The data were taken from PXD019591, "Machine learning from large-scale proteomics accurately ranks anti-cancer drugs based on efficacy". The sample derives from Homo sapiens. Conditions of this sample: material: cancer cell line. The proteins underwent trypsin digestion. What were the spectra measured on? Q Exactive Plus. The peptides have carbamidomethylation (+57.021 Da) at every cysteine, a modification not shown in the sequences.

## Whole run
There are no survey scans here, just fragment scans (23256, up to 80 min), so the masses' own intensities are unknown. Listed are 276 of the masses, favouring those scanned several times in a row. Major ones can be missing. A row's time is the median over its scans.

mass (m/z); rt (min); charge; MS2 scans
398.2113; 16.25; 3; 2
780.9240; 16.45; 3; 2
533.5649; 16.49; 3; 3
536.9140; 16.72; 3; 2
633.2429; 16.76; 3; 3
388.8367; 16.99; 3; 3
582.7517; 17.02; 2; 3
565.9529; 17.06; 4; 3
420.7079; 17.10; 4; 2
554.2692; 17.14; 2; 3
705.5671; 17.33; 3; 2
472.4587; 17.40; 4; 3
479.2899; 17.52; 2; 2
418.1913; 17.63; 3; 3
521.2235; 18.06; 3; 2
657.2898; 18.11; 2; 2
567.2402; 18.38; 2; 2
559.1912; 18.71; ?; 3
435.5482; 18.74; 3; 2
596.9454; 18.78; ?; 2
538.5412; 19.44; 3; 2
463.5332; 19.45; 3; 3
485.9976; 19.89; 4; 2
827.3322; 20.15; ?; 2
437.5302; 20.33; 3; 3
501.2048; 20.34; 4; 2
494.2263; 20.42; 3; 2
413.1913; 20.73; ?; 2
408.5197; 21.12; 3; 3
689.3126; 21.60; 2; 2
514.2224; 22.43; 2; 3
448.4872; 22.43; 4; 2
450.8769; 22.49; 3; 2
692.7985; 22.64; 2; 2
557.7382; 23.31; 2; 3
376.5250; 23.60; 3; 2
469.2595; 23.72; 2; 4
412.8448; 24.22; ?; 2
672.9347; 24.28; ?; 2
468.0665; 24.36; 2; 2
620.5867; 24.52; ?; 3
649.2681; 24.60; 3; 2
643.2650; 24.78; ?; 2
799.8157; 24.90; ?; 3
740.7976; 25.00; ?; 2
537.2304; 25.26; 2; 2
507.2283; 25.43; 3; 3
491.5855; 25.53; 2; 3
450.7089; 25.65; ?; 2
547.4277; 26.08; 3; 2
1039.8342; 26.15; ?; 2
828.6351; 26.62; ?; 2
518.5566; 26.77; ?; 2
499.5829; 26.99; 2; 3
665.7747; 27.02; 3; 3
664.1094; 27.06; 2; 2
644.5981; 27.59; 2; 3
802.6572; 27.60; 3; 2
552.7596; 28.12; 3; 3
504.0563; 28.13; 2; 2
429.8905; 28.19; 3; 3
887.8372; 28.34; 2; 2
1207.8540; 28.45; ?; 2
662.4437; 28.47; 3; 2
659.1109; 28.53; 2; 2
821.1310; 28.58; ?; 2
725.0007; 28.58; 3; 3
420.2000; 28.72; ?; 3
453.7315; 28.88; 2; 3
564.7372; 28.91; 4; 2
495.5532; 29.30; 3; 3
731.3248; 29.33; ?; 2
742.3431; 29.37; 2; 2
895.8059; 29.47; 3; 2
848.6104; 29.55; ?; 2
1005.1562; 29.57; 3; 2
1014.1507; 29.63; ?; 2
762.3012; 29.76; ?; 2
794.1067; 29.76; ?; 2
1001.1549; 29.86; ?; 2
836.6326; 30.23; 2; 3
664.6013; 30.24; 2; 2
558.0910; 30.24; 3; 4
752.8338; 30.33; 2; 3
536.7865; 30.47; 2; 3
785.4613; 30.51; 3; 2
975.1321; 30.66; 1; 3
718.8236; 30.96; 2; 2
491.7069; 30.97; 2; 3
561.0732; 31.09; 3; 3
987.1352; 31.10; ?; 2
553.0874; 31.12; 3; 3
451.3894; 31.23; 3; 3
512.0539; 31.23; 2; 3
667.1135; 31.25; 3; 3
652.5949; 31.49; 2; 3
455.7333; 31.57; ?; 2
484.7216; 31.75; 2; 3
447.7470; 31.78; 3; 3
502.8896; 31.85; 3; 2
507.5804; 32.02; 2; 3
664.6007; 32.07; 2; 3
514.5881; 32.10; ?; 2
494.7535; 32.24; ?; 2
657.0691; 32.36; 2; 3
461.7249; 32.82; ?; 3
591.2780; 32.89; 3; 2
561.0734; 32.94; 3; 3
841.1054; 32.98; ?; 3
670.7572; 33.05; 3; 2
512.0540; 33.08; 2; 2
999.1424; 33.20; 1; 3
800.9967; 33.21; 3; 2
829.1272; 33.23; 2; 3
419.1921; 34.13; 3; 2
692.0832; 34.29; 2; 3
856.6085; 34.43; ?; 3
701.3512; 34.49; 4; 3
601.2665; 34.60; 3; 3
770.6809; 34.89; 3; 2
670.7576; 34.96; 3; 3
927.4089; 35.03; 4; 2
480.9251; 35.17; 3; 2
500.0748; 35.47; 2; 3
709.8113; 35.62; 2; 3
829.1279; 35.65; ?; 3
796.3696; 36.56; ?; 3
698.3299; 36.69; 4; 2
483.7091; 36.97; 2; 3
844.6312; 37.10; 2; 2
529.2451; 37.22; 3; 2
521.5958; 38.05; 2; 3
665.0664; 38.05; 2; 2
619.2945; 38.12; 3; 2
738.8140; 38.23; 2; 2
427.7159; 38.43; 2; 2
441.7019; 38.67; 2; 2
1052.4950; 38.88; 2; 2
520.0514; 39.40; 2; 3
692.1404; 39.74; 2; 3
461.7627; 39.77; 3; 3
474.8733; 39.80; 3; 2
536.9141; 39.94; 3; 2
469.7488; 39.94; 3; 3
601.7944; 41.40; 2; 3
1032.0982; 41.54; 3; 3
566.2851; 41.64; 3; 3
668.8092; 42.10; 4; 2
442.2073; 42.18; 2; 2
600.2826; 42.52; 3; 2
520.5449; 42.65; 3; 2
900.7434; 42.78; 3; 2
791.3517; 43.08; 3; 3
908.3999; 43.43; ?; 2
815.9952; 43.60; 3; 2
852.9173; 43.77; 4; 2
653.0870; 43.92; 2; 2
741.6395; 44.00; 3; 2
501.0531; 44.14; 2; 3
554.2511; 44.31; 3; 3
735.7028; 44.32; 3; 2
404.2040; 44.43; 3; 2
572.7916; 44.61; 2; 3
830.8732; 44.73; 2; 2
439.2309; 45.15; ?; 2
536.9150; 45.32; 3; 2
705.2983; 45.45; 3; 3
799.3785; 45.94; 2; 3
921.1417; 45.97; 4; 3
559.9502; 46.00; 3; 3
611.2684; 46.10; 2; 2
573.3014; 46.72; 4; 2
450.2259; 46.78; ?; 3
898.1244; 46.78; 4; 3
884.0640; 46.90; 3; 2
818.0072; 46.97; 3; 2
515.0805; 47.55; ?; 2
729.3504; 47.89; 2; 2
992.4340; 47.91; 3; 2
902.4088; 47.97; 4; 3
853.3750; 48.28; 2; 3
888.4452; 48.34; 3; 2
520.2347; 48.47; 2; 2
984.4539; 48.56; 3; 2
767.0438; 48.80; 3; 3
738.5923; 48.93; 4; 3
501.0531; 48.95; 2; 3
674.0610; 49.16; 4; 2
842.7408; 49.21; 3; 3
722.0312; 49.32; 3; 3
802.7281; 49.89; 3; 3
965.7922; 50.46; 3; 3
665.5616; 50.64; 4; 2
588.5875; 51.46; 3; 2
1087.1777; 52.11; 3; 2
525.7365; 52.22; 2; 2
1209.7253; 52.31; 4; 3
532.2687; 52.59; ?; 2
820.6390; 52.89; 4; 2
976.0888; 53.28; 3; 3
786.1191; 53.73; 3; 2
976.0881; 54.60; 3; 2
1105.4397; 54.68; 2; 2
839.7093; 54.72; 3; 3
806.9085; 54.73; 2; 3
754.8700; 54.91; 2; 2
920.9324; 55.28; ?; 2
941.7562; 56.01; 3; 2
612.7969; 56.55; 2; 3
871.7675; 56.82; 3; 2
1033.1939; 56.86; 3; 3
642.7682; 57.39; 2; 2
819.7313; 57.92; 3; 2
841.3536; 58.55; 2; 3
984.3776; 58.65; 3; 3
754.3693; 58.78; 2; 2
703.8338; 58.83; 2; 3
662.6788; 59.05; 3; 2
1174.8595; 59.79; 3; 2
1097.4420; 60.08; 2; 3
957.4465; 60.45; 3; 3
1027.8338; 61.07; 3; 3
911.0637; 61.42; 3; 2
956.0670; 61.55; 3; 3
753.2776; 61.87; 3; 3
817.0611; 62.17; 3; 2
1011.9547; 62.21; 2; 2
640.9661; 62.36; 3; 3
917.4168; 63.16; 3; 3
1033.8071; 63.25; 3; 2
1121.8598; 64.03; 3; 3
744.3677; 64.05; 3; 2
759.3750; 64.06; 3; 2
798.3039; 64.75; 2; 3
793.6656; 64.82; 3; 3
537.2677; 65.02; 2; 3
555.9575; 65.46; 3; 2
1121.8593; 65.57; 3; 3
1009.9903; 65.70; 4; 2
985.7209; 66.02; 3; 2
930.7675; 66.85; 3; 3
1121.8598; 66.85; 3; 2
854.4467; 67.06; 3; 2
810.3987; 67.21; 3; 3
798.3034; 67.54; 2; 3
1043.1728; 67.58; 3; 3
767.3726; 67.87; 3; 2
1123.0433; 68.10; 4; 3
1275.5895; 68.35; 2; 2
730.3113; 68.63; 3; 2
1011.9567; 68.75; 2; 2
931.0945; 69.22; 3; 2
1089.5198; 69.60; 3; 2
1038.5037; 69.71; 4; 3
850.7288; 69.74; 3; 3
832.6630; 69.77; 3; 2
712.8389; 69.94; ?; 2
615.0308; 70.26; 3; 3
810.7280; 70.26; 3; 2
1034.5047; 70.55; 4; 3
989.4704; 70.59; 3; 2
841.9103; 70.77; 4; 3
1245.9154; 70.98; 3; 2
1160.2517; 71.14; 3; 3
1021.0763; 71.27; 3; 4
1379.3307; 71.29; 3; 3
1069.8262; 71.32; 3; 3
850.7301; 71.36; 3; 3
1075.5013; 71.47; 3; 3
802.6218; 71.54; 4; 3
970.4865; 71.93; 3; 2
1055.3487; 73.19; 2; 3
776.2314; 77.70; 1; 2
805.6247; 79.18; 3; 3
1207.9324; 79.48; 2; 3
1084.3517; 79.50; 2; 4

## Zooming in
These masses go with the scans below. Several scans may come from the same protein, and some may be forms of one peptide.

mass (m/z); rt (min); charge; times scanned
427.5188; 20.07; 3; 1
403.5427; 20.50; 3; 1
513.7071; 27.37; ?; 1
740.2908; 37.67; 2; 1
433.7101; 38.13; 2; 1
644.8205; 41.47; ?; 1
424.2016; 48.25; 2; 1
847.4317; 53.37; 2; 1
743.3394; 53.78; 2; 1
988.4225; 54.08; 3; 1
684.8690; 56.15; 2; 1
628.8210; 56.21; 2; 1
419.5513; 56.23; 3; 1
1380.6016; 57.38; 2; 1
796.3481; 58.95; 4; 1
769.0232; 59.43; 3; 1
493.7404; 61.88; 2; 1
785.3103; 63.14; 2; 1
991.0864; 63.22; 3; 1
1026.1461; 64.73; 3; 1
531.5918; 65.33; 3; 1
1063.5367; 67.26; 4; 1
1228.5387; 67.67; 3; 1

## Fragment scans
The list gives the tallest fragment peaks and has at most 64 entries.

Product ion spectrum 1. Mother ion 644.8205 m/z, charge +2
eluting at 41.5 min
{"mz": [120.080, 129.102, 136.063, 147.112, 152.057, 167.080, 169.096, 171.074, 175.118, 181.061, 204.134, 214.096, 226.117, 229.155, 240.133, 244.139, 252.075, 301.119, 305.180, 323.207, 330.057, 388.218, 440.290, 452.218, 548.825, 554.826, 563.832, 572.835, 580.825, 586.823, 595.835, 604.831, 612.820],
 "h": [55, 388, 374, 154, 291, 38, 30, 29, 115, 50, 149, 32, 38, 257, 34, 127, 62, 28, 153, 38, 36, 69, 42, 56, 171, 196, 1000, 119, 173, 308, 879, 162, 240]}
What each peak is:
| m/z | ion |
|---|---|
| 595.835 | p-H3PO4^2+ |
| 129.102 | y1-H2O |
| 612.820 | p-CH4SO^2+ |
| 147.112 | y1 |
| 305.180 | y3 |
| 204.134 | y2 |
| 244.139 | b2 |
| 388.218 | y4-CH4SO |
| 452.218 | y4 |
Interpretation: RSS[+79.9663]LLSLM[+15.9949]TGK
Est. probability: 0.50
Competing matches: RSSLLS[+79.9663]LM[+15.9949]TGK (prob. 0.35); RS[+79.9663]SLLSLM[+15.9949]TGK (prob. 0.10)
Localization is not certain.
From: Rab11 family-interacting protein 1 (RAB11FIP1, Q6WKZ4)

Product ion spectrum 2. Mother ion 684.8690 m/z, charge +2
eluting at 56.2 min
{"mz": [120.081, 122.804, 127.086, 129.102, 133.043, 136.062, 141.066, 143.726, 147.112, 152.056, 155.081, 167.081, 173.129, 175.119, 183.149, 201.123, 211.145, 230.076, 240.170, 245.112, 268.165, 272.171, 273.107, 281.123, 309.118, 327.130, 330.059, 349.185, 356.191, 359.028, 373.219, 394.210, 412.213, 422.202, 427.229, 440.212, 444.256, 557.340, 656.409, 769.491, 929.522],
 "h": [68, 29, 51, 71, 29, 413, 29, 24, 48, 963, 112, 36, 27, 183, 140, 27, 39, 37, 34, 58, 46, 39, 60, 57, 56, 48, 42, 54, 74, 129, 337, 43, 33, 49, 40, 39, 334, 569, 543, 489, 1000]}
What each peak is:
| m/z | ion |
|---|---|
| 929.522 | y8 |
| 557.340 | y5 |
| 656.409 | y6 |
| 769.491 | y7 |
| 373.219 | y3 |
| 444.256 | y4 |
| 175.119 | y1 |
| 183.149 | int(PI-CO) |
| 155.081 | int(GP) |
| 356.191 | y3-NH3 |
| 309.118 | b4-H2O |
| 127.086 | int(GP-CO) |
| 422.202 | b5-H2O |
| 327.130 | b4 |
| 268.165 | int(GPI) |
| 427.229 | y4-NH3 |
| 440.212 | b5 |
| 211.145 | int(PI) |
| 230.076 | b3 |
| 133.043 | C(cam) immonium |
Interpretation: GDGPICLVLAPTR
Est. probability: 0.99
From: Probable ATP-dependent RNA helicase DDX5 (DDX5, P17844) (or a close relative)

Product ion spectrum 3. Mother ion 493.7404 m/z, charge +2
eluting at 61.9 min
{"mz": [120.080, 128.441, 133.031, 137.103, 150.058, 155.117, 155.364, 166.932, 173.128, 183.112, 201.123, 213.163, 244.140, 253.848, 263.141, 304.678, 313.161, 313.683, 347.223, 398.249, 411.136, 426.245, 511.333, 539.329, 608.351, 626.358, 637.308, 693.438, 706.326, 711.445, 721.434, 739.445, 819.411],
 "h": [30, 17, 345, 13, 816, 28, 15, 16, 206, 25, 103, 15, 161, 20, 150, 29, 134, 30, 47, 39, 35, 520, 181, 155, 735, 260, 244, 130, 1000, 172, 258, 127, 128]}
What each peak is:
| m/z | ion |
|---|---|
| 706.326 | b6-H2O |
| 150.058 | y1 |
| 426.245 | b4-H3PO4 |
| 626.358 | b6-H3PO4 |
| 637.308 | b5 |
| 173.128 | int(LS-CO) |
| 244.140 | b2 |
| 539.329 | b5-H3PO4 |
| 263.141 | y2 |
| 313.161 | b3-H3PO4 |
| 819.411 | b7-H2O |
| 739.445 | b7-H3PO4 |
| 201.123 | int(LS) |
| 411.136 | b3 |
| 313.683 | b6-H3PO4^2+ |
| 183.112 | int(LS-H2O) |
Interpretation: RSS[+79.9663]LLSLM
Est. probability: 0.80
Competing matches: RS[+79.9663]SLLSLM (prob. 0.15)
Localization is not certain.
From: Rab11 family-interacting protein 1 (RAB11FIP1, Q6WKZ4)

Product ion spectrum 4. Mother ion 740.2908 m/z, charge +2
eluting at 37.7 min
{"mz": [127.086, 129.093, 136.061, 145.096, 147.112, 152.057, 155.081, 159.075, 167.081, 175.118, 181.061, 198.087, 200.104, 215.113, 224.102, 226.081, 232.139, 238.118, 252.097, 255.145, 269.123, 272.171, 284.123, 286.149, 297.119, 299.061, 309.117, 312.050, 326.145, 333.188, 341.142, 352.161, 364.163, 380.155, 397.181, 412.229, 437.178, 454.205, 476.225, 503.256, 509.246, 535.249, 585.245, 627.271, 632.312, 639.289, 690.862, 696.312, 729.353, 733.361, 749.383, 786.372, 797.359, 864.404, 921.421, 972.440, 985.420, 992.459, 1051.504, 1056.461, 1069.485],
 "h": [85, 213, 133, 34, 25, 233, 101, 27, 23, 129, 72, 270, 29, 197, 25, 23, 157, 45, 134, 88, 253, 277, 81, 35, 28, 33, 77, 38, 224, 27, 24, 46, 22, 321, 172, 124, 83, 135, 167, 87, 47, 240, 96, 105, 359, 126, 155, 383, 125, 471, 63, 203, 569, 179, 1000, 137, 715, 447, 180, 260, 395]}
What each peak is:
| m/z | ion |
|---|---|
| 921.421 | y9-CH4SO |
| 985.420 | y9 |
| 797.359 | y7 |
| 733.361 | y7-CH4SO |
| 992.459 | y10-CH4SO |
| 696.312 | y6 |
| 632.312 | y6-CH4SO |
| 272.171 | y2 |
| 198.087 | b3-H3PO4 |
| 1056.461 | y10 |
| 326.145 | b4-H3PO4 |
| 864.404 | y8-CH4SO |
| 397.181 | b5-H3PO4 |
| 476.225 | y4 |
| 454.205 | b6-H3PO4 |
| 175.118 | y1 |
| 639.289 | y5 |
| 412.229 | y4-CH4SO |
| 627.271 | y12-H3PO4^2+ |
| 585.245 | b7-H3PO4 |
| 255.145 | y2-NH3 |
Interpretation: GAS[+79.9663]QAGMTGYGM[+15.9949]PR
Est. probability: 0.99
From: Transgelin-2 (TAGLN2, P37802) (or a close relative)

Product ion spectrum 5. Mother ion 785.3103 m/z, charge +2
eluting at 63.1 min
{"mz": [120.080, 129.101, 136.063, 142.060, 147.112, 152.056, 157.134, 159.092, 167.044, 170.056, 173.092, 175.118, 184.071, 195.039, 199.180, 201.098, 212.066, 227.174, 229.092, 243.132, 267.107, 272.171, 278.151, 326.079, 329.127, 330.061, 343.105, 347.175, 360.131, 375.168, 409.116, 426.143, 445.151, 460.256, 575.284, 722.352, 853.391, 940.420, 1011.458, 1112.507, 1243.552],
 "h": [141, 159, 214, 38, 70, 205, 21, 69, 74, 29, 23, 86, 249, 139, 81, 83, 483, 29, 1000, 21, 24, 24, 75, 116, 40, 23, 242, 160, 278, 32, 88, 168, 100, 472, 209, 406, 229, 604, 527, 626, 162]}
What each peak is:
| m/z | ion |
|---|---|
| 229.092 | b2 |
| 1112.507 | y10-H3PO4 |
| 940.420 | y8-H3PO4 |
| 1011.458 | y9-H3PO4 |
| 212.066 | b2-NH3 |
| 460.256 | y4-H3PO4 |
| 722.352 | y6-H3PO4 |
| 360.131 | b3 |
| 343.105 | b3-NH3 |
| 853.391 | y7-H3PO4 |
| 575.284 | y5-H3PO4 |
| 1243.552 | y11-H3PO4 |
| 347.175 | y3-H3PO4 |
| 129.101 | y1-H2O |
| 120.080 | F immonium |
| 445.151 | y3 |
| 201.098 | a2 |
| 278.151 | y2 |
| 147.112 | y1 |
| 173.092 | int(TA) |
Interpretation: NNMTASMFDLS[+79.9663]MK
Est. probability: 0.99
From: Rab11 family-interacting protein 1 (RAB11FIP1, Q6WKZ4) (or a close relative)

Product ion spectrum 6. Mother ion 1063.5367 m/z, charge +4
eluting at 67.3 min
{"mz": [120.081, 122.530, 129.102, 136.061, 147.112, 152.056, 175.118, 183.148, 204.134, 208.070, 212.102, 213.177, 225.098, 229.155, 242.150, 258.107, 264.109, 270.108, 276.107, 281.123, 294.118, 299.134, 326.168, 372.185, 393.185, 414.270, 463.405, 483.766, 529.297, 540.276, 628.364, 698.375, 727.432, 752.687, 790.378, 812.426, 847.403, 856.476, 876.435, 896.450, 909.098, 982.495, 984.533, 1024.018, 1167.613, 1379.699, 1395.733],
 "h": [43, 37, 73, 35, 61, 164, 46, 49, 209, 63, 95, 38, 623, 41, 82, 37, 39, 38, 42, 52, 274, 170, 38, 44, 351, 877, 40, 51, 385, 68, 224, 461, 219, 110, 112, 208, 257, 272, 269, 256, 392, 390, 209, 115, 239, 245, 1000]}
What each peak is:
| m/z | ion |
|---|---|
| 1395.733 | y13 |
| 414.270 | y4 |
| 225.098 | b2 |
| 698.375 | y13^2+ |
| 982.495 | b18-H3PO4^2+ |
| 529.297 | y5 |
| 393.185 | b4-H3PO4 |
| 294.118 | b3-H3PO4 |
| 856.476 | y8 |
| 1379.699 | b26-H3PO4^2+ |
| 1167.613 | y11-NH3 |
| 628.364 | y6 |
| 727.432 | y7 |
| 204.134 | y2 |
| 984.533 | y9 |
| 299.134 | int(PNS) |
| 790.378 | b21^3+ |
| 752.687 | b20^3+ |
| 212.102 | int(PN) |
| 242.150 | int(LQ) |
| 129.102 | y1-H2O |
| 540.276 | int(PNSLQ) |
| 147.112 | y1 |
| 281.123 | int(PNS-H2O) |
| 483.766 | y9-H2O^2+ |
| 120.081 | F immonium |
| 326.168 | int(DPL) |
| 258.107 | int(QE) |
Interpretation: SHS[+79.9663]VGGPLQNIDFTQRPFHGISTVSLPNSLQEVVDPLGK
Est. probability: 0.60
Competing matches: SHSVGGPLQNIDFTQRPFHGIS[+79.9663]TVSLPNSLQEVVDPLGK (prob. 0.10); SHSVGGPLQNIDFT[+79.9663]QRPFHGISTVSLPNSLQEVVDPLGK (prob. 0.10); SHSVGGPLQNIDFTQRPFHGIST[+79.9663]VSLPNSLQEVVDPLGK (prob. 0.05)
Localization is not certain.
From: DENN domain-containing protein 4C (DENND4C, Q5VZ89)

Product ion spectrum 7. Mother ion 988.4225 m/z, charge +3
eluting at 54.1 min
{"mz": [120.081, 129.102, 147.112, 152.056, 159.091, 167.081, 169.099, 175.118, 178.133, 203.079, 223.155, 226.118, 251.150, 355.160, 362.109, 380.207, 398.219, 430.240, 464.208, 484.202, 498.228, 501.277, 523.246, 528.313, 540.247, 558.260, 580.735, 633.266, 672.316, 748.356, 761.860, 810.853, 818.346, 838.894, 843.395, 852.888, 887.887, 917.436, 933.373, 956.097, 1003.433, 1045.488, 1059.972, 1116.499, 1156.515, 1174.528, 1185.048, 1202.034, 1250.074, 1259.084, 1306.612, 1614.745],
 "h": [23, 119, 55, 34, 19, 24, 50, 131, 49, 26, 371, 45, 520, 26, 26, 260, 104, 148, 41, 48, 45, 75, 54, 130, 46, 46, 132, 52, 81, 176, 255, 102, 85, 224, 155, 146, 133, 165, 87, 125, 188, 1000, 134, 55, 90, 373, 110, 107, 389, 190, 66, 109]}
What each peak is:
| m/z | ion |
|---|---|
| 1045.488 | y11 |
| 251.150 | b2 |
| 1174.528 | y12 |
| 223.155 | a2 |
| 380.207 | b3-H2O |
| 748.356 | y8 |
| 843.395 | y17-H3PO4^2+ |
| 175.118 | y1 |
| 1614.745 | y16-H3PO4 |
| 398.219 | b3 |
| 1156.515 | y12-H2O |
| 523.246 | y11^2+ |
| 464.208 | y4 |
| 355.160 | int(PAEG) |
| 120.081 | F immonium |
| 159.091 | W immonium |
Interpretation: HLFSST[+79.9663]ENLAAGS[+79.9663]WKEPAEGGGLSSDR
Est. probability: 0.55
Competing matches: HLFSS[+79.9663]TENLAAGS[+79.9663]WKEPAEGGGLSSDR (prob. 0.15); HLFS[+79.9663]STENLAAGS[+79.9663]WKEPAEGGGLSSDR (prob. 0.15)
Localization is not certain.
From: Rab11 family-interacting protein 1 (RAB11FIP1, Q6WKZ4)

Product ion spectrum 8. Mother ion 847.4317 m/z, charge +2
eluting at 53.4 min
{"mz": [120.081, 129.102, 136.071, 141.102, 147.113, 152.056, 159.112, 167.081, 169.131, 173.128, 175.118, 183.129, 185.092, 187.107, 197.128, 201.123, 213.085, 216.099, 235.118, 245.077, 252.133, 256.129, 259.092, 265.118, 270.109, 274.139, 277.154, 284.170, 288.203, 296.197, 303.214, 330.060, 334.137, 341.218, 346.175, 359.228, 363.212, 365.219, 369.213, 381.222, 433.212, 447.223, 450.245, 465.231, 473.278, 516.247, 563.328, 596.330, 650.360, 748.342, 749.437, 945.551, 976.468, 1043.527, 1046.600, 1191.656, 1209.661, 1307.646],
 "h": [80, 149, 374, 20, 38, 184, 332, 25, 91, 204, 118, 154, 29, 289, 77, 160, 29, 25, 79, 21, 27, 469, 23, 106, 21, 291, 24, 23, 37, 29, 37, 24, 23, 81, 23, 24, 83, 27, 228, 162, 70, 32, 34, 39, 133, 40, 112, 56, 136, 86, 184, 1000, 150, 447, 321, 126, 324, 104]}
What each peak is:
| m/z | ion |
|---|---|
| 945.551 | y9-H3PO4 |
| 256.129 | b3-H2O |
| 1043.527 | y9 |
| 159.112 | a2 |
| 1209.661 | y11-H3PO4 |
| 1046.600 | y10-H3PO4 |
| 274.139 | b3 |
| 187.107 | b2 |
| 369.213 | b4-H2O |
| 173.128 | int(SI-CO) |
| 749.437 | y7-H3PO4 |
| 381.222 | y3 |
| 201.123 | int(SI) |
| 129.102 | y1-H2O |
| 650.360 | y6-H3PO4 |
| 473.278 | y9-H3PO4^2+ |
| 563.328 | y5-H3PO4 |
| 265.118 | int(YT) |
| 1307.646 | y11 |
| 748.342 | y6 |
| 363.212 | y3-H2O |
| 235.118 | int(PH) |
| 197.128 | int(PV) |
| 465.231 | y8-NH3^2+ |
| 147.113 | y1 |
| 450.245 | y4-H3PO4 |
| 296.197 | int(PVV) |
| 277.154 | int(IY) |
| 284.170 | y2 |
Interpretation: SVSIYTPVVSLS[+79.9663]PHK
Est. probability: 0.98
From: Protein Spindly (SPDL1, Q96EA4)

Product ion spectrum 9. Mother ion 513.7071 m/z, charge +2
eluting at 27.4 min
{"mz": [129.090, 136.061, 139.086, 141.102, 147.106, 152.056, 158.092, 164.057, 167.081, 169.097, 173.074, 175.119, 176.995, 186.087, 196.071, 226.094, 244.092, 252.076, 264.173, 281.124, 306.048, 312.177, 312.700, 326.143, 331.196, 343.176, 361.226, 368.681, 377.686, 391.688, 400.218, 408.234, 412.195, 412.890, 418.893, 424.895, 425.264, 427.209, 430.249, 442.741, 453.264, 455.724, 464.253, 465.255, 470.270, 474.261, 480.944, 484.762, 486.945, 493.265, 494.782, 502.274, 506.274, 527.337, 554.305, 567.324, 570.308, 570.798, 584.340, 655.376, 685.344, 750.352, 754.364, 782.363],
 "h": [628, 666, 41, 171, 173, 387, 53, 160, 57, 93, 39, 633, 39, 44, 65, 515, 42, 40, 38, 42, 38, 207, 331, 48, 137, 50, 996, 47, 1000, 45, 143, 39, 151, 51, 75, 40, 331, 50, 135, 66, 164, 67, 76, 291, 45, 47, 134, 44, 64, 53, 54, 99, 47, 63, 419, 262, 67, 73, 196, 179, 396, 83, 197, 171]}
What each peak is:
| m/z | ion |
|---|---|
| 377.686 | y6-H3PO4^2+ |
| 175.119 | y1 |
| 554.305 | y4 |
| 685.344 | y5 |
| 425.264 | y3 |
| 312.177 | y2 |
| 754.364 | y6-H3PO4 |
| 158.092 | y1-NH3 |
| 343.176 | y5^2+ |
| 244.092 | b3-H3PO4 |
| 408.234 | y3-NH3 |
Interpretation: SSS[+79.9663]MELHR
Est. probability: 0.95
From: DENN domain-containing protein 4C (DENND4C, Q5VZ89)

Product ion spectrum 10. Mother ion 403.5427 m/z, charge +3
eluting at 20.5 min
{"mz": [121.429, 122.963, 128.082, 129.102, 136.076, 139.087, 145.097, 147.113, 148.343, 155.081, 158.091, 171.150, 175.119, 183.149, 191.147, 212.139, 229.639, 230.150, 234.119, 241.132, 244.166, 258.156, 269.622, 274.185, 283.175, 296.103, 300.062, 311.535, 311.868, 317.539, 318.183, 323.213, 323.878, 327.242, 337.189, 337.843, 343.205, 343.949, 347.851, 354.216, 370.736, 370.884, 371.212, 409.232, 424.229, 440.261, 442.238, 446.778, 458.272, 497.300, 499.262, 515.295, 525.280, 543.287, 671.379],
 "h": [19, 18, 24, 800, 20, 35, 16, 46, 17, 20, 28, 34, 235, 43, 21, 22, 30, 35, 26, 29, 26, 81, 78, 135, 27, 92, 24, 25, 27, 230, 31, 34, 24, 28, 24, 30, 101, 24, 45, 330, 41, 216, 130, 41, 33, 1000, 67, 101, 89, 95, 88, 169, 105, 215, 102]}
What each peak is:
| m/z | ion |
|---|---|
| 440.261 | y4-H3PO4 |
| 175.119 | y1 |
| 370.884 | p-H3PO4^3+ |
| 543.287 | b5 |
| 515.295 | a5 |
| 274.185 | y2 |
| 525.280 | b5-H2O |
| 671.379 | b6 |
| 343.205 | y3-H3PO4 |
| 258.156 | b2 |
| 269.622 | y4^2+ |
| 442.238 | b4 |
| 230.150 | int(TK) |
| 424.229 | b4-H2O |
| 241.132 | b2-NH3 |
| 158.091 | y1-NH3 |
| 212.139 | int(TK-H2O) |
Interpretation: RTPSTKPS[+79.9663]VR
Est. probability: 0.99
From: Protein MTSS 1 (MTSS1, O43312)

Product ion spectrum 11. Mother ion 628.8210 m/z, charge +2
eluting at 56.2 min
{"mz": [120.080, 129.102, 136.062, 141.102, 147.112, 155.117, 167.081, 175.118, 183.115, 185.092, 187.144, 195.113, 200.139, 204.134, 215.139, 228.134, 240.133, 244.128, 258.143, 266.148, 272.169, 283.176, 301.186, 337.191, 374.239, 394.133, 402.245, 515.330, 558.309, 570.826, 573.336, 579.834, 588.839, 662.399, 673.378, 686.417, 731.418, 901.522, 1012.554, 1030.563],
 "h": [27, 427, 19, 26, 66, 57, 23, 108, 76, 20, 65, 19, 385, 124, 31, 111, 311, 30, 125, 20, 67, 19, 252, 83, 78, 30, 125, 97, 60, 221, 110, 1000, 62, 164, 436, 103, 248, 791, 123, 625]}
What each peak is:
| m/z | ion |
|---|---|
| 579.834 | p-H3PO4^2+ |
| 901.522 | y9-H3PO4 |
| 1030.563 | y10-H3PO4 |
| 240.133 | b2-H2O |
| 731.418 | y7-H3PO4 |
| 662.399 | y6 |
| 258.143 | b2 |
| 402.245 | y4 |
| 228.134 | int(LGG) |
| 175.118 | y1 |
| 515.330 | y5 |
| 120.080 | F immonium |
Interpretation: KEGLS[+79.9663]FLGGLR
Est. probability: 0.99
From: Rab11 family-interacting protein 1 (RAB11FIP1, Q6WKZ4)

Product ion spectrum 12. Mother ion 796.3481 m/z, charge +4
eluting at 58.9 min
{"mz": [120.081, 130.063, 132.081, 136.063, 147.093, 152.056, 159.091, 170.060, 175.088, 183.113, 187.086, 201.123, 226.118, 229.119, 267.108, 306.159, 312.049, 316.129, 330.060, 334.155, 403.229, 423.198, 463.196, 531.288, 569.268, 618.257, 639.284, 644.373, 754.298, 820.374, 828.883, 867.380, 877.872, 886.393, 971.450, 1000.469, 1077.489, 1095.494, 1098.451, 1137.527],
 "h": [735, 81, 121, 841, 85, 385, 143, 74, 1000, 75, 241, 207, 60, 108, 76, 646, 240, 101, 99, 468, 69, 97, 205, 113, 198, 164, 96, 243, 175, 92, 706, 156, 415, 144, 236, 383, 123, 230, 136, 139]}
What each peak is:
| m/z | ion |
|---|---|
| 120.081 | F immonium |
| 828.883 | y15-H3PO4^2+ |
| 306.159 | a2 |
| 334.155 | b2 |
| 877.872 | y15^2+ |
| 1000.469 | y9-H3PO4 |
| 644.373 | y5 |
| 971.450 | y18-H3PO4^2+ |
| 201.123 | int(IS) |
| 463.196 | b3 |
| 569.268 | y10-H3PO4^2+ |
| 618.257 | y10^2+ |
| 886.393 | y16-H3PO4^2+ |
| 159.091 | W immonium |
| 1137.527 | y10-H3PO4 |
| 1098.451 | y9 |
| 531.288 | y4 |
| 229.119 | int(EV) |
| 316.129 | int(WE) |
| 423.198 | int(HGID) |
| 267.108 | int(EH) |
| 183.113 | int(IS-H2O) |
| 403.229 | y3 |
Interpretation: FWEVISDEHGIDPTGTYHGDS[+79.9663]DLQLDR
Est. probability: 0.90
From: Tubulin beta chain (TUBB, P07437)

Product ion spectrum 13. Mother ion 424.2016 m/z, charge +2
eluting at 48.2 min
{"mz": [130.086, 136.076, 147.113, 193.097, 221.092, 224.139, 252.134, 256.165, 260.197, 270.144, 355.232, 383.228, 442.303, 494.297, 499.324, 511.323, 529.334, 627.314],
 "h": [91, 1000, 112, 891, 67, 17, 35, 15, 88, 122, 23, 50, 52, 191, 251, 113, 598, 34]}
What each peak is:
| m/z | ion |
|---|---|
| 136.076 | Y immonium |
| 193.097 | a2 |
| 529.334 | y5-H3PO4 |
| 147.113 | y1 |
| 130.086 | y1-NH3 |
| 260.197 | y2 |
| 221.092 | b2 |
| 442.303 | y4-H3PO4 |
| 627.314 | y5 |
Interpretation: GYSS[+79.9663]LLK
Est. probability: 0.75
Competing matches: GYS[+79.9663]SLLK (prob. 0.20)
Localization is not certain.
From: Probable ATP-dependent RNA helicase DDX5 (DDX5, P17844)

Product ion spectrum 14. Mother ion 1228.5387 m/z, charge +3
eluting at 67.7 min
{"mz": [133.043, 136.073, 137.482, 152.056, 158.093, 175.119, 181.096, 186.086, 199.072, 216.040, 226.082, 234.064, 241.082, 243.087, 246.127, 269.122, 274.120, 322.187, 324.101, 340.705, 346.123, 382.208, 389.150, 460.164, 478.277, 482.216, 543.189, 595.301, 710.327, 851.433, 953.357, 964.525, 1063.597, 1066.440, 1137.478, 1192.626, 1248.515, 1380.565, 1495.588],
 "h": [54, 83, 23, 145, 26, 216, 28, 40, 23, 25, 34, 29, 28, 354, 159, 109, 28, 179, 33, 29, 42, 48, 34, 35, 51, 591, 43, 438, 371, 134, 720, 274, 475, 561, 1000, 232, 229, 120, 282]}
What each peak is:
| m/z | ion |
|---|---|
| 1137.478 | y8 |
| 953.357 | y6 |
| 482.216 | y3 |
| 1066.440 | y7 |
| 1063.597 | b10 |
| 595.301 | y4 |
| 710.327 | y5 |
| 1495.588 | y11 |
| 964.525 | b9 |
| 1192.626 | b11 |
| 1248.515 | y9-H2O |
| 175.119 | y1 |
| 322.187 | y2 |
| 246.127 | int(CI-CO) |
| 851.433 | b8 |
| 1380.565 | y10 |
| 269.122 | b3-H2O |
| 133.043 | C(cam) immonium |
| 478.277 | int(VHQL) |
| 382.208 | b4-H2O |
| 346.123 | int(TDE) |
| 186.086 | b2 |
| 460.164 | int(ENTD) |
| 389.150 | int(CID) |
| 324.101 | int(YC) |
| 274.120 | int(CI) |
| 158.093 | a2 |
| 216.040 | Y(ph) immonium |
Interpretation: NATLSVHQLVENTDETYCIDNEALY[+79.9663]DICFR
Est. probability: 0.99
From: Tubulin beta chain (TUBB, P07437) (or a close relative)

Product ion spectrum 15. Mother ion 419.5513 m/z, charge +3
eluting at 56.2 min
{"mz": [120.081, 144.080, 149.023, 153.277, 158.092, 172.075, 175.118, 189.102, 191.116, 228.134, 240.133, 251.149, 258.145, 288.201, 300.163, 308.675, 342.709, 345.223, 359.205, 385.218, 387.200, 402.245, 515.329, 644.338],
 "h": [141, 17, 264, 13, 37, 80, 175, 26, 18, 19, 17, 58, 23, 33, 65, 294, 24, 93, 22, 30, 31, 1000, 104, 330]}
Same neutral mass as scan 11, in a different charge state and at about the same time. Shared peaks include scan 11's b2, y1, y4 and y5.
What each peak is:
| m/z | ion |
|---|---|
| 402.245 | y4 |
| 644.338 | b6-H3PO4 |
| 175.118 | y1 |
| 120.081 | F immonium |
| 515.329 | y5 |
| 345.223 | y3 |
| 158.092 | y1-NH3 |
| 288.201 | y2 |
| 385.218 | y4-NH3 |
| 258.145 | b2 |
| 228.134 | int(LGG) |
| 240.133 | b2-H2O |
Interpretation: KEGLS[+79.9663]FLGGLR
Est. probability: 0.99
From: Rab11 family-interacting protein 1 (RAB11FIP1, Q6WKZ4)

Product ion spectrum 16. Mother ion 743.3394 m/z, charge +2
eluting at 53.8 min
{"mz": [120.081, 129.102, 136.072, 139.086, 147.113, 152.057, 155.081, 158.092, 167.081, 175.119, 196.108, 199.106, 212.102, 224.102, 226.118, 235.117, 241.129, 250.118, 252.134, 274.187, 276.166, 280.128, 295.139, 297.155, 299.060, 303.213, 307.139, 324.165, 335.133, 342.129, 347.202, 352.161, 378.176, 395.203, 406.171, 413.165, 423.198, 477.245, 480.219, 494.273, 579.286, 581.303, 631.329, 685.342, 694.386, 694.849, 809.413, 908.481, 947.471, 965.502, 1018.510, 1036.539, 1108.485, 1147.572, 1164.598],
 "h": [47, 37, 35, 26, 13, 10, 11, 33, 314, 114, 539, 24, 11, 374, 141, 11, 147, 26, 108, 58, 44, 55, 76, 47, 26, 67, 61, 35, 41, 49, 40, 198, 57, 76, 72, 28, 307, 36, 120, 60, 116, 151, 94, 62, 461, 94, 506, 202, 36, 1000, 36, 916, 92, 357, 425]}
What each peak is:
| m/z | ion |
|---|---|
| 965.502 | y9 |
| 1036.539 | y10 |
| 809.413 | y7 |
| 694.386 | y6 |
| 1164.598 | y11 |
| 224.102 | b3-H3PO4 |
| 1147.572 | y11-NH3 |
| 423.198 | b5-H3PO4 |
| 908.481 | y8 |
| 352.161 | b4-H3PO4 |
| 581.303 | y5 |
| 226.118 | int(PQ) |
| 480.219 | b6-H3PO4 |
| 579.286 | b7-H3PO4 |
| 175.119 | y1 |
| 631.329 | y12^2+ |
| 494.273 | y4 |
| 120.081 | F immonium |
| 297.155 | int(PQA) |
| 276.166 | y2 |
| 347.202 | y3 |
| 477.245 | y4-NH3 |
| 158.092 | y1-NH3 |
Interpretation: GS[+79.9663]PQAGVDLSFATR
Est. probability: 0.99
From: Beta-1-syntrophin (SNTB1, Q13884)

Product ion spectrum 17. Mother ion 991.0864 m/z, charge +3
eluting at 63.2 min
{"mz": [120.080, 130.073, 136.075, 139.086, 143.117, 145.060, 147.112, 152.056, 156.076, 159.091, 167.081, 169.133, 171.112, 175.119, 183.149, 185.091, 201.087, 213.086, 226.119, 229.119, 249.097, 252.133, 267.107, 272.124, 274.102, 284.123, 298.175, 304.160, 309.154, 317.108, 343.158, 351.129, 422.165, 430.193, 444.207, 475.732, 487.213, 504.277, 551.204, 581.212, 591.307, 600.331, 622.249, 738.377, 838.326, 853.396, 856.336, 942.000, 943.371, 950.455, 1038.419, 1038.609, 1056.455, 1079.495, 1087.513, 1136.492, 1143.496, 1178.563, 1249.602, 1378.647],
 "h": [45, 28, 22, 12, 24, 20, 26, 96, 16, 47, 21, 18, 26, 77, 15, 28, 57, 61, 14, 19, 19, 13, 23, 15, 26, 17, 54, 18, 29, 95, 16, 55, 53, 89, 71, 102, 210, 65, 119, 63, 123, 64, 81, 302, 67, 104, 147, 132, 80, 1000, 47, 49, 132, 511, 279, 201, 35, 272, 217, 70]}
What each peak is:
| m/z | ion |
|---|---|
| 950.455 | y8 |
| 1079.495 | y9 |
| 738.377 | y6 |
| 1178.563 | y10 |
| 1249.602 | y11 |
| 856.336 | b7 |
| 1056.455 | b9 |
| 591.307 | y5 |
| 853.396 | y7 |
| 475.732 | y8^2+ |
| 943.371 | b8 |
| 175.119 | y1 |
| 1378.647 | y12 |
| 838.326 | b7-H2O |
| 504.277 | y4 |
| 581.212 | b5-H2O |
| 213.086 | int(PD) |
| 201.087 | int(AE) |
| 159.091 | W immonium |
| 120.080 | F immonium |
| 1143.496 | b10 |
| 185.091 | int(PD-CO) |
| 171.112 | int(AV) |
| 143.117 | int(AV-CO) |
| 267.107 | b2 |
| 249.097 | b2-H2O |
| 229.119 | int(VE) |
| 304.160 | y2 |
| 284.123 | int(PDA) |
| 272.124 | int(AEA) |
Interpretation: EHNSMWASLSS[+79.9663]PDAEAVEPDFSSIER
Est. probability: 0.95
From: Inverted formin-2 (INF2, Q27J81)

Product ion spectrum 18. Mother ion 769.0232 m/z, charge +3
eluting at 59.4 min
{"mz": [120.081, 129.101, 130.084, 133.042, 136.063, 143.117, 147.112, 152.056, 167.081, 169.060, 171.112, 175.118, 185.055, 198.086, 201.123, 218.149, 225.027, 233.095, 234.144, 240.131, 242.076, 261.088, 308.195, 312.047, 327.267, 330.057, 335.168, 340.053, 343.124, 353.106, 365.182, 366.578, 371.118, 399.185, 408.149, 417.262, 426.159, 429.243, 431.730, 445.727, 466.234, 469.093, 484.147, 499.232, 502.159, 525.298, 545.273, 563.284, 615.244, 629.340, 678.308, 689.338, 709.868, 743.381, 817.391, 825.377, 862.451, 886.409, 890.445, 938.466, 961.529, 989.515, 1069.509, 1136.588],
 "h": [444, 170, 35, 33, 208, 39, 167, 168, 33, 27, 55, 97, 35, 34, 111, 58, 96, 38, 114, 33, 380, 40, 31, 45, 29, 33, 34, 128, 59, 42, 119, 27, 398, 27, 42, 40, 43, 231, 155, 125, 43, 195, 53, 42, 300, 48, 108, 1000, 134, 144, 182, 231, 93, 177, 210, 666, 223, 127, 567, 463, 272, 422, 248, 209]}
What each peak is:
| m/z | ion |
|---|---|
| 890.445 | b7 |
| 120.081 | F immonium |
| 989.515 | b8 |
| 689.338 | y6 |
| 862.451 | a7 |
| 817.391 | y8 |
| 1136.588 | b9 |
| 743.381 | b6 |
| 129.101 | y1-H2O |
| 147.112 | y1 |
| 629.340 | b5 |
| 886.409 | y9-H3PO4 |
| 445.727 | b7^2+ |
| 201.123 | y2-NH3 |
| 218.149 | y2 |
| 417.262 | b3 |
Interpretation: IFRPDNFVFGQS[+79.9663]GAGNNWAK
Est. probability: 0.99
From: Tubulin beta chain (TUBB, P07437) (or a close relative)

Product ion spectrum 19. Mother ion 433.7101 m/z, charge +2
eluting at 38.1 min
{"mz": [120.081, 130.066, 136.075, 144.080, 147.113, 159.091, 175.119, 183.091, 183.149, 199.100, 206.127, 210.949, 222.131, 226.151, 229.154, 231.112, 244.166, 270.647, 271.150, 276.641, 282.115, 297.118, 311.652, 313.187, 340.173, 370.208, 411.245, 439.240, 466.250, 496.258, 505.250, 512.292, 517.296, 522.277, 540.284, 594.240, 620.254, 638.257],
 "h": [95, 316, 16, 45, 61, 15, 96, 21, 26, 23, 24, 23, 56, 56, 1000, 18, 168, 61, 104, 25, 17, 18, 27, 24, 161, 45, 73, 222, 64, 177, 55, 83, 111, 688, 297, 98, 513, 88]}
What each peak is: -
Interpretation: no reliable match

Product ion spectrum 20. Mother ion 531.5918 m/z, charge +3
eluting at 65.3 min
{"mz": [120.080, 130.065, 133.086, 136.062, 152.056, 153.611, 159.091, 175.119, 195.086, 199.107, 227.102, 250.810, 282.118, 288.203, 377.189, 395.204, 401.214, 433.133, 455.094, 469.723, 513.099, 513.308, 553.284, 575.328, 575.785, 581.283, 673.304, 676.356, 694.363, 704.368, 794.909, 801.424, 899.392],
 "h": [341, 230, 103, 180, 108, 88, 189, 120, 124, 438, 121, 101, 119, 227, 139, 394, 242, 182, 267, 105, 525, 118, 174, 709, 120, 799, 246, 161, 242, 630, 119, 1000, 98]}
What each peak is:
| m/z | ion |
|---|---|
| 801.424 | y7-H3PO4 |
| 581.283 | b5 |
| 575.328 | y5-H3PO4 |
| 704.368 | y6-H3PO4 |
| 199.107 | int(PE-CO) |
| 395.204 | b4 |
| 120.080 | F immonium |
| 673.304 | y5 |
| 401.214 | y7-H3PO4^2+ |
| 694.363 | b6 |
| 288.203 | y2 |
| 159.091 | W immonium |
| 553.284 | a5 |
| 676.356 | b6-H2O |
| 377.189 | b4-H2O |
| 195.086 | b2 |
| 227.102 | int(PE) |
| 175.119 | y1 |
| 282.118 | b3 |
| 899.392 | y7 |
Interpretation: HGSLWLPEGFT[+79.9663]LR
Est. probability: 0.99
From: Neurogenic locus notch homolog protein 2 (NOTCH2, Q04721)

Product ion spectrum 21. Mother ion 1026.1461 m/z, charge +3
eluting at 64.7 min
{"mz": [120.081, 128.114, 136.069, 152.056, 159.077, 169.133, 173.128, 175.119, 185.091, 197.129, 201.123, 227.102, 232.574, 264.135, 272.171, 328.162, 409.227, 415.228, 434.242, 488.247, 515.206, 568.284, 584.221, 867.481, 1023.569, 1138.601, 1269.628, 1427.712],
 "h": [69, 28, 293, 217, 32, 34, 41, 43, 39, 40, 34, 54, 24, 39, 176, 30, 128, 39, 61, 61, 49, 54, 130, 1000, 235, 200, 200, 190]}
What each peak is:
| m/z | ion |
|---|---|
| 867.481 | y7 |
| 1023.569 | y9 |
| 1138.601 | y10 |
| 1269.628 | y11 |
| 1427.712 | y13 |
| 272.171 | y2 |
| 409.227 | y3 |
| 120.081 | F immonium |
| 434.242 | y7^2+ |
| 568.284 | b5-H3PO4 |
| 515.206 | b8^2+ |
| 175.119 | y1 |
| 173.128 | int(SL-CO) |
| 197.129 | int(VP) |
| 201.123 | int(SL) |
| 169.133 | int(VP-CO) |
| 159.077 | int(AS) |
Interpretation: RNDS[+79.9663]IYEASSLYGISAMDGVPFTLHPR
Est. probability: 0.65
Competing matches: RNDSIYEASS[+79.9663]LYGISAMDGVPFTLHPR (prob. 0.10); RNDSIYEAS[+79.9663]SLYGISAMDGVPFTLHPR (prob. 0.05)
Localization is not certain.
From: Multivesicular body subunit 12A (MVB12A, Q96EY5), if the peptide is right

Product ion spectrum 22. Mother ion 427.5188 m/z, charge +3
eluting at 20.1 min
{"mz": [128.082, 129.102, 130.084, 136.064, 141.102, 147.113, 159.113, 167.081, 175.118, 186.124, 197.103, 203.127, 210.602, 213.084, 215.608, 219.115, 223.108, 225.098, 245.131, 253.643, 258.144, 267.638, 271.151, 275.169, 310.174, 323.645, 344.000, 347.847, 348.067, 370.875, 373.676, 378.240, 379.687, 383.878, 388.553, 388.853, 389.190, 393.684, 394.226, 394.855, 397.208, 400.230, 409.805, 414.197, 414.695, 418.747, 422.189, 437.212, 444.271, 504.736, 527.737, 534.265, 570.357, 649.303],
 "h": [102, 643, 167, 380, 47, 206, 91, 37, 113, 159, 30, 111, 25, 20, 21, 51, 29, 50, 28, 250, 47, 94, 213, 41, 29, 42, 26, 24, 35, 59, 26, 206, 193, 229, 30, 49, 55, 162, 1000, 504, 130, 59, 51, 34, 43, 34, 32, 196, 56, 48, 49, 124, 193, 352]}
What each peak is:
| m/z | ion |
|---|---|
| 129.102 | y1-H2O |
| 394.855 | p-H3PO4^3+ |
| 271.151 | b2 |
| 147.113 | y1 |
| 130.084 | y1-NH3 |
| 393.684 | b7-H3PO4^2+ |
| 397.208 | y3 |
| 534.265 | y4 |
| 267.638 | y4^2+ |
| 219.115 | b4-H3PO4^2+ |
| 310.174 | y2 |
| 373.676 | y6^2+ |
Interpretation: RNPS[+79.9663]PDHSYK
Est. probability: 0.99
From: U2 small nuclear ribonucleoprotein auxiliary factor 35 kDa subunit-related protein 2 (ZRSR2, Q15696)

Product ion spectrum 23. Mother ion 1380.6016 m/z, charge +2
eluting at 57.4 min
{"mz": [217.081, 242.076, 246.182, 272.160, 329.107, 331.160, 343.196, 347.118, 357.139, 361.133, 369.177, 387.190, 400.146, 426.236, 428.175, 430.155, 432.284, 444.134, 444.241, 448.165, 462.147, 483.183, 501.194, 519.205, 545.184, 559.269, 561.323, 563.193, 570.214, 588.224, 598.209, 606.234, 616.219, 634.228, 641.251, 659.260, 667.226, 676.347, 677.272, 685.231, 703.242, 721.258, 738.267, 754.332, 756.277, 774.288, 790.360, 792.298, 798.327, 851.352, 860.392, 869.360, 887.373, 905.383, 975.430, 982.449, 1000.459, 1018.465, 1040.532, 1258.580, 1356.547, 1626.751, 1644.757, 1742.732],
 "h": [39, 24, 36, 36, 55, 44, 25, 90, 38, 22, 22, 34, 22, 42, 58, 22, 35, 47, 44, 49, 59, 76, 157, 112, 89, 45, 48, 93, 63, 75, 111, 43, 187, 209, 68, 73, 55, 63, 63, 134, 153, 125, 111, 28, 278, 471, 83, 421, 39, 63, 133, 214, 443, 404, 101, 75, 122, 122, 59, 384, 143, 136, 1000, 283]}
What each peak is:
| m/z | ion |
|---|---|
| 1644.757 | y16-H3PO4 |
| 774.288 | b9-H2O |
| 887.373 | b10-H2O |
| 792.298 | b9 |
| 905.383 | b10 |
| 1258.580 | y12-H3PO4 |
| 1742.732 | y16 |
| 634.228 | b7 |
| 616.219 | b7-H2O |
| 1356.547 | y12 |
| 860.392 | y8-H3PO4 |
| 721.258 | b8 |
| 1018.465 | b11 |
| 1000.459 | b11-H2O |
| 975.430 | y9-H3PO4 |
| 563.193 | b6 |
| 347.118 | b4 |
| 545.184 | b6-H2O |
| 676.347 | y6 |
| 462.147 | b5 |
| 329.107 | b4-H2O |
| 561.323 | y5 |
| 444.134 | b5-H2O |
| 331.160 | int(TASA) |
| 606.234 | a7 |
| 217.081 | int(DT) |
| 272.160 | int(SAI) |
| 246.182 | y2 |
| 432.284 | y4 |
| 387.190 | int(PSTT) |
| 343.196 | int(ASAI) |
| 242.076 | b3-H2O |
| 361.133 | int(GSDT) |
Interpretation: DSGSDTASAIIPSTTPSVDS[+79.9663]DDESVVK
Est. probability: 0.98
From: Rab11 family-interacting protein 1 (RAB11FIP1, Q6WKZ4)

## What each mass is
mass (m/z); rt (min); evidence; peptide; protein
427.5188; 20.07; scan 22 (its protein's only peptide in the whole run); RNPS[+79.9663]PDHSYK; ZRSR2 (rests on one peptide)
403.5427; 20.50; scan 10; RTPSTKPS[+79.9663]VR; MTSS1
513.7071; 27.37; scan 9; SSS[+79.9663]MELHR; DENND4C
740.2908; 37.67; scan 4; GAS[+79.9663]QAGMTGYGM[+15.9949]PR; TAGLN2 (or a close relative)
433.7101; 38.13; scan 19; unlabelled; -
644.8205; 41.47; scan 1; RSS[+79.9663]LLSLM[+15.9949]TGK (site uncertain); RAB11FIP1
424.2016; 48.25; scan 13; GYSS[+79.9663]LLK (site uncertain); DDX5
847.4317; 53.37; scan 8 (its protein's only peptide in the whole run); SVSIYTPVVSLS[+79.9663]PHK; SPDL1 (rests on one peptide)
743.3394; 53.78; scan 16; GS[+79.9663]PQAGVDLSFATR; SNTB1
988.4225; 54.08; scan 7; HLFSST[+79.9663]ENLAAGS[+79.9663]WKEPAEGGGLSSDR (site uncertain); RAB11FIP1
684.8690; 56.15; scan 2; GDGPICLVLAPTR; DDX5 (or a close relative)
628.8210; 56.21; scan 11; KEGLS[+79.9663]FLGGLR; RAB11FIP1
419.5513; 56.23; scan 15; KEGLS[+79.9663]FLGGLR; RAB11FIP1
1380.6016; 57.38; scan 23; DSGSDTASAIIPSTTPSVDS[+79.9663]DDESVVK; RAB11FIP1
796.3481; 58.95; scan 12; FWEVISDEHGIDPTGTYHGDS[+79.9663]DLQLDR; TUBB
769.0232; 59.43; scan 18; IFRPDNFVFGQS[+79.9663]GAGNNWAK; TUBB (or a close relative)
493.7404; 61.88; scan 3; RSS[+79.9663]LLSLM (site uncertain); RAB11FIP1
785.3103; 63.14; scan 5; NNMTASMFDLS[+79.9663]MK; RAB11FIP1 (or a close relative)
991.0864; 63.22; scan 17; EHNSMWASLSS[+79.9663]PDAEAVEPDFSSIER; INF2
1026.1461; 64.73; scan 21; RNDS[+79.9663]IYEASSLYGISAMDGVPFTLHPR (uncertain); MVB12A, if the peptide is right
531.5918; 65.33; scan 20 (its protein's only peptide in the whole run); HGSLWLPEGFT[+79.9663]LR; NOTCH2 (rests on one peptide)
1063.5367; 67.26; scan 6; SHS[+79.9663]VGGPLQNIDFTQRPFHGISTVSLPNSLQEVVDPLGK (site uncertain); DENND4C
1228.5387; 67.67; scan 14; NATLSVHQLVENTDETYCIDNEALY[+79.9663]DICFR; TUBB (or a close relative)

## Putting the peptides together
- Scans 1, 3, 5, 7, 11, 15 and 23: 6 peptides of Rab11 family-interacting protein 1 (RAB11FIP1, Q6WKZ4). These scans cover residues 151-163, 183-209, 296-306, 353-379 and 433-443 of its 1283 residues. 1 of the peptides could also come from a close relative.
- Scans 2 and 13: 2 peptides of Probable ATP-dependent RNA helicase DDX5 (DDX5, P17844). These scans cover residues 165-177 and 517-523 of its 614 residues. 1 of the peptides could also come from a close relative.
- Scans 6 and 9: 2 peptides of DENN domain-containing protein 4C (DENND4C, Q5VZ89). These scans cover residues 1250-1257 and 1638-1676 of its 1909 residues.
- Scans 12, 14 and 18: 3 peptides of Tubulin beta chain (TUBB, P07437). These scans cover residues 20-46, 84-103 and 184-213 of its 444 residues. 2 of the peptides could also come from a close relative.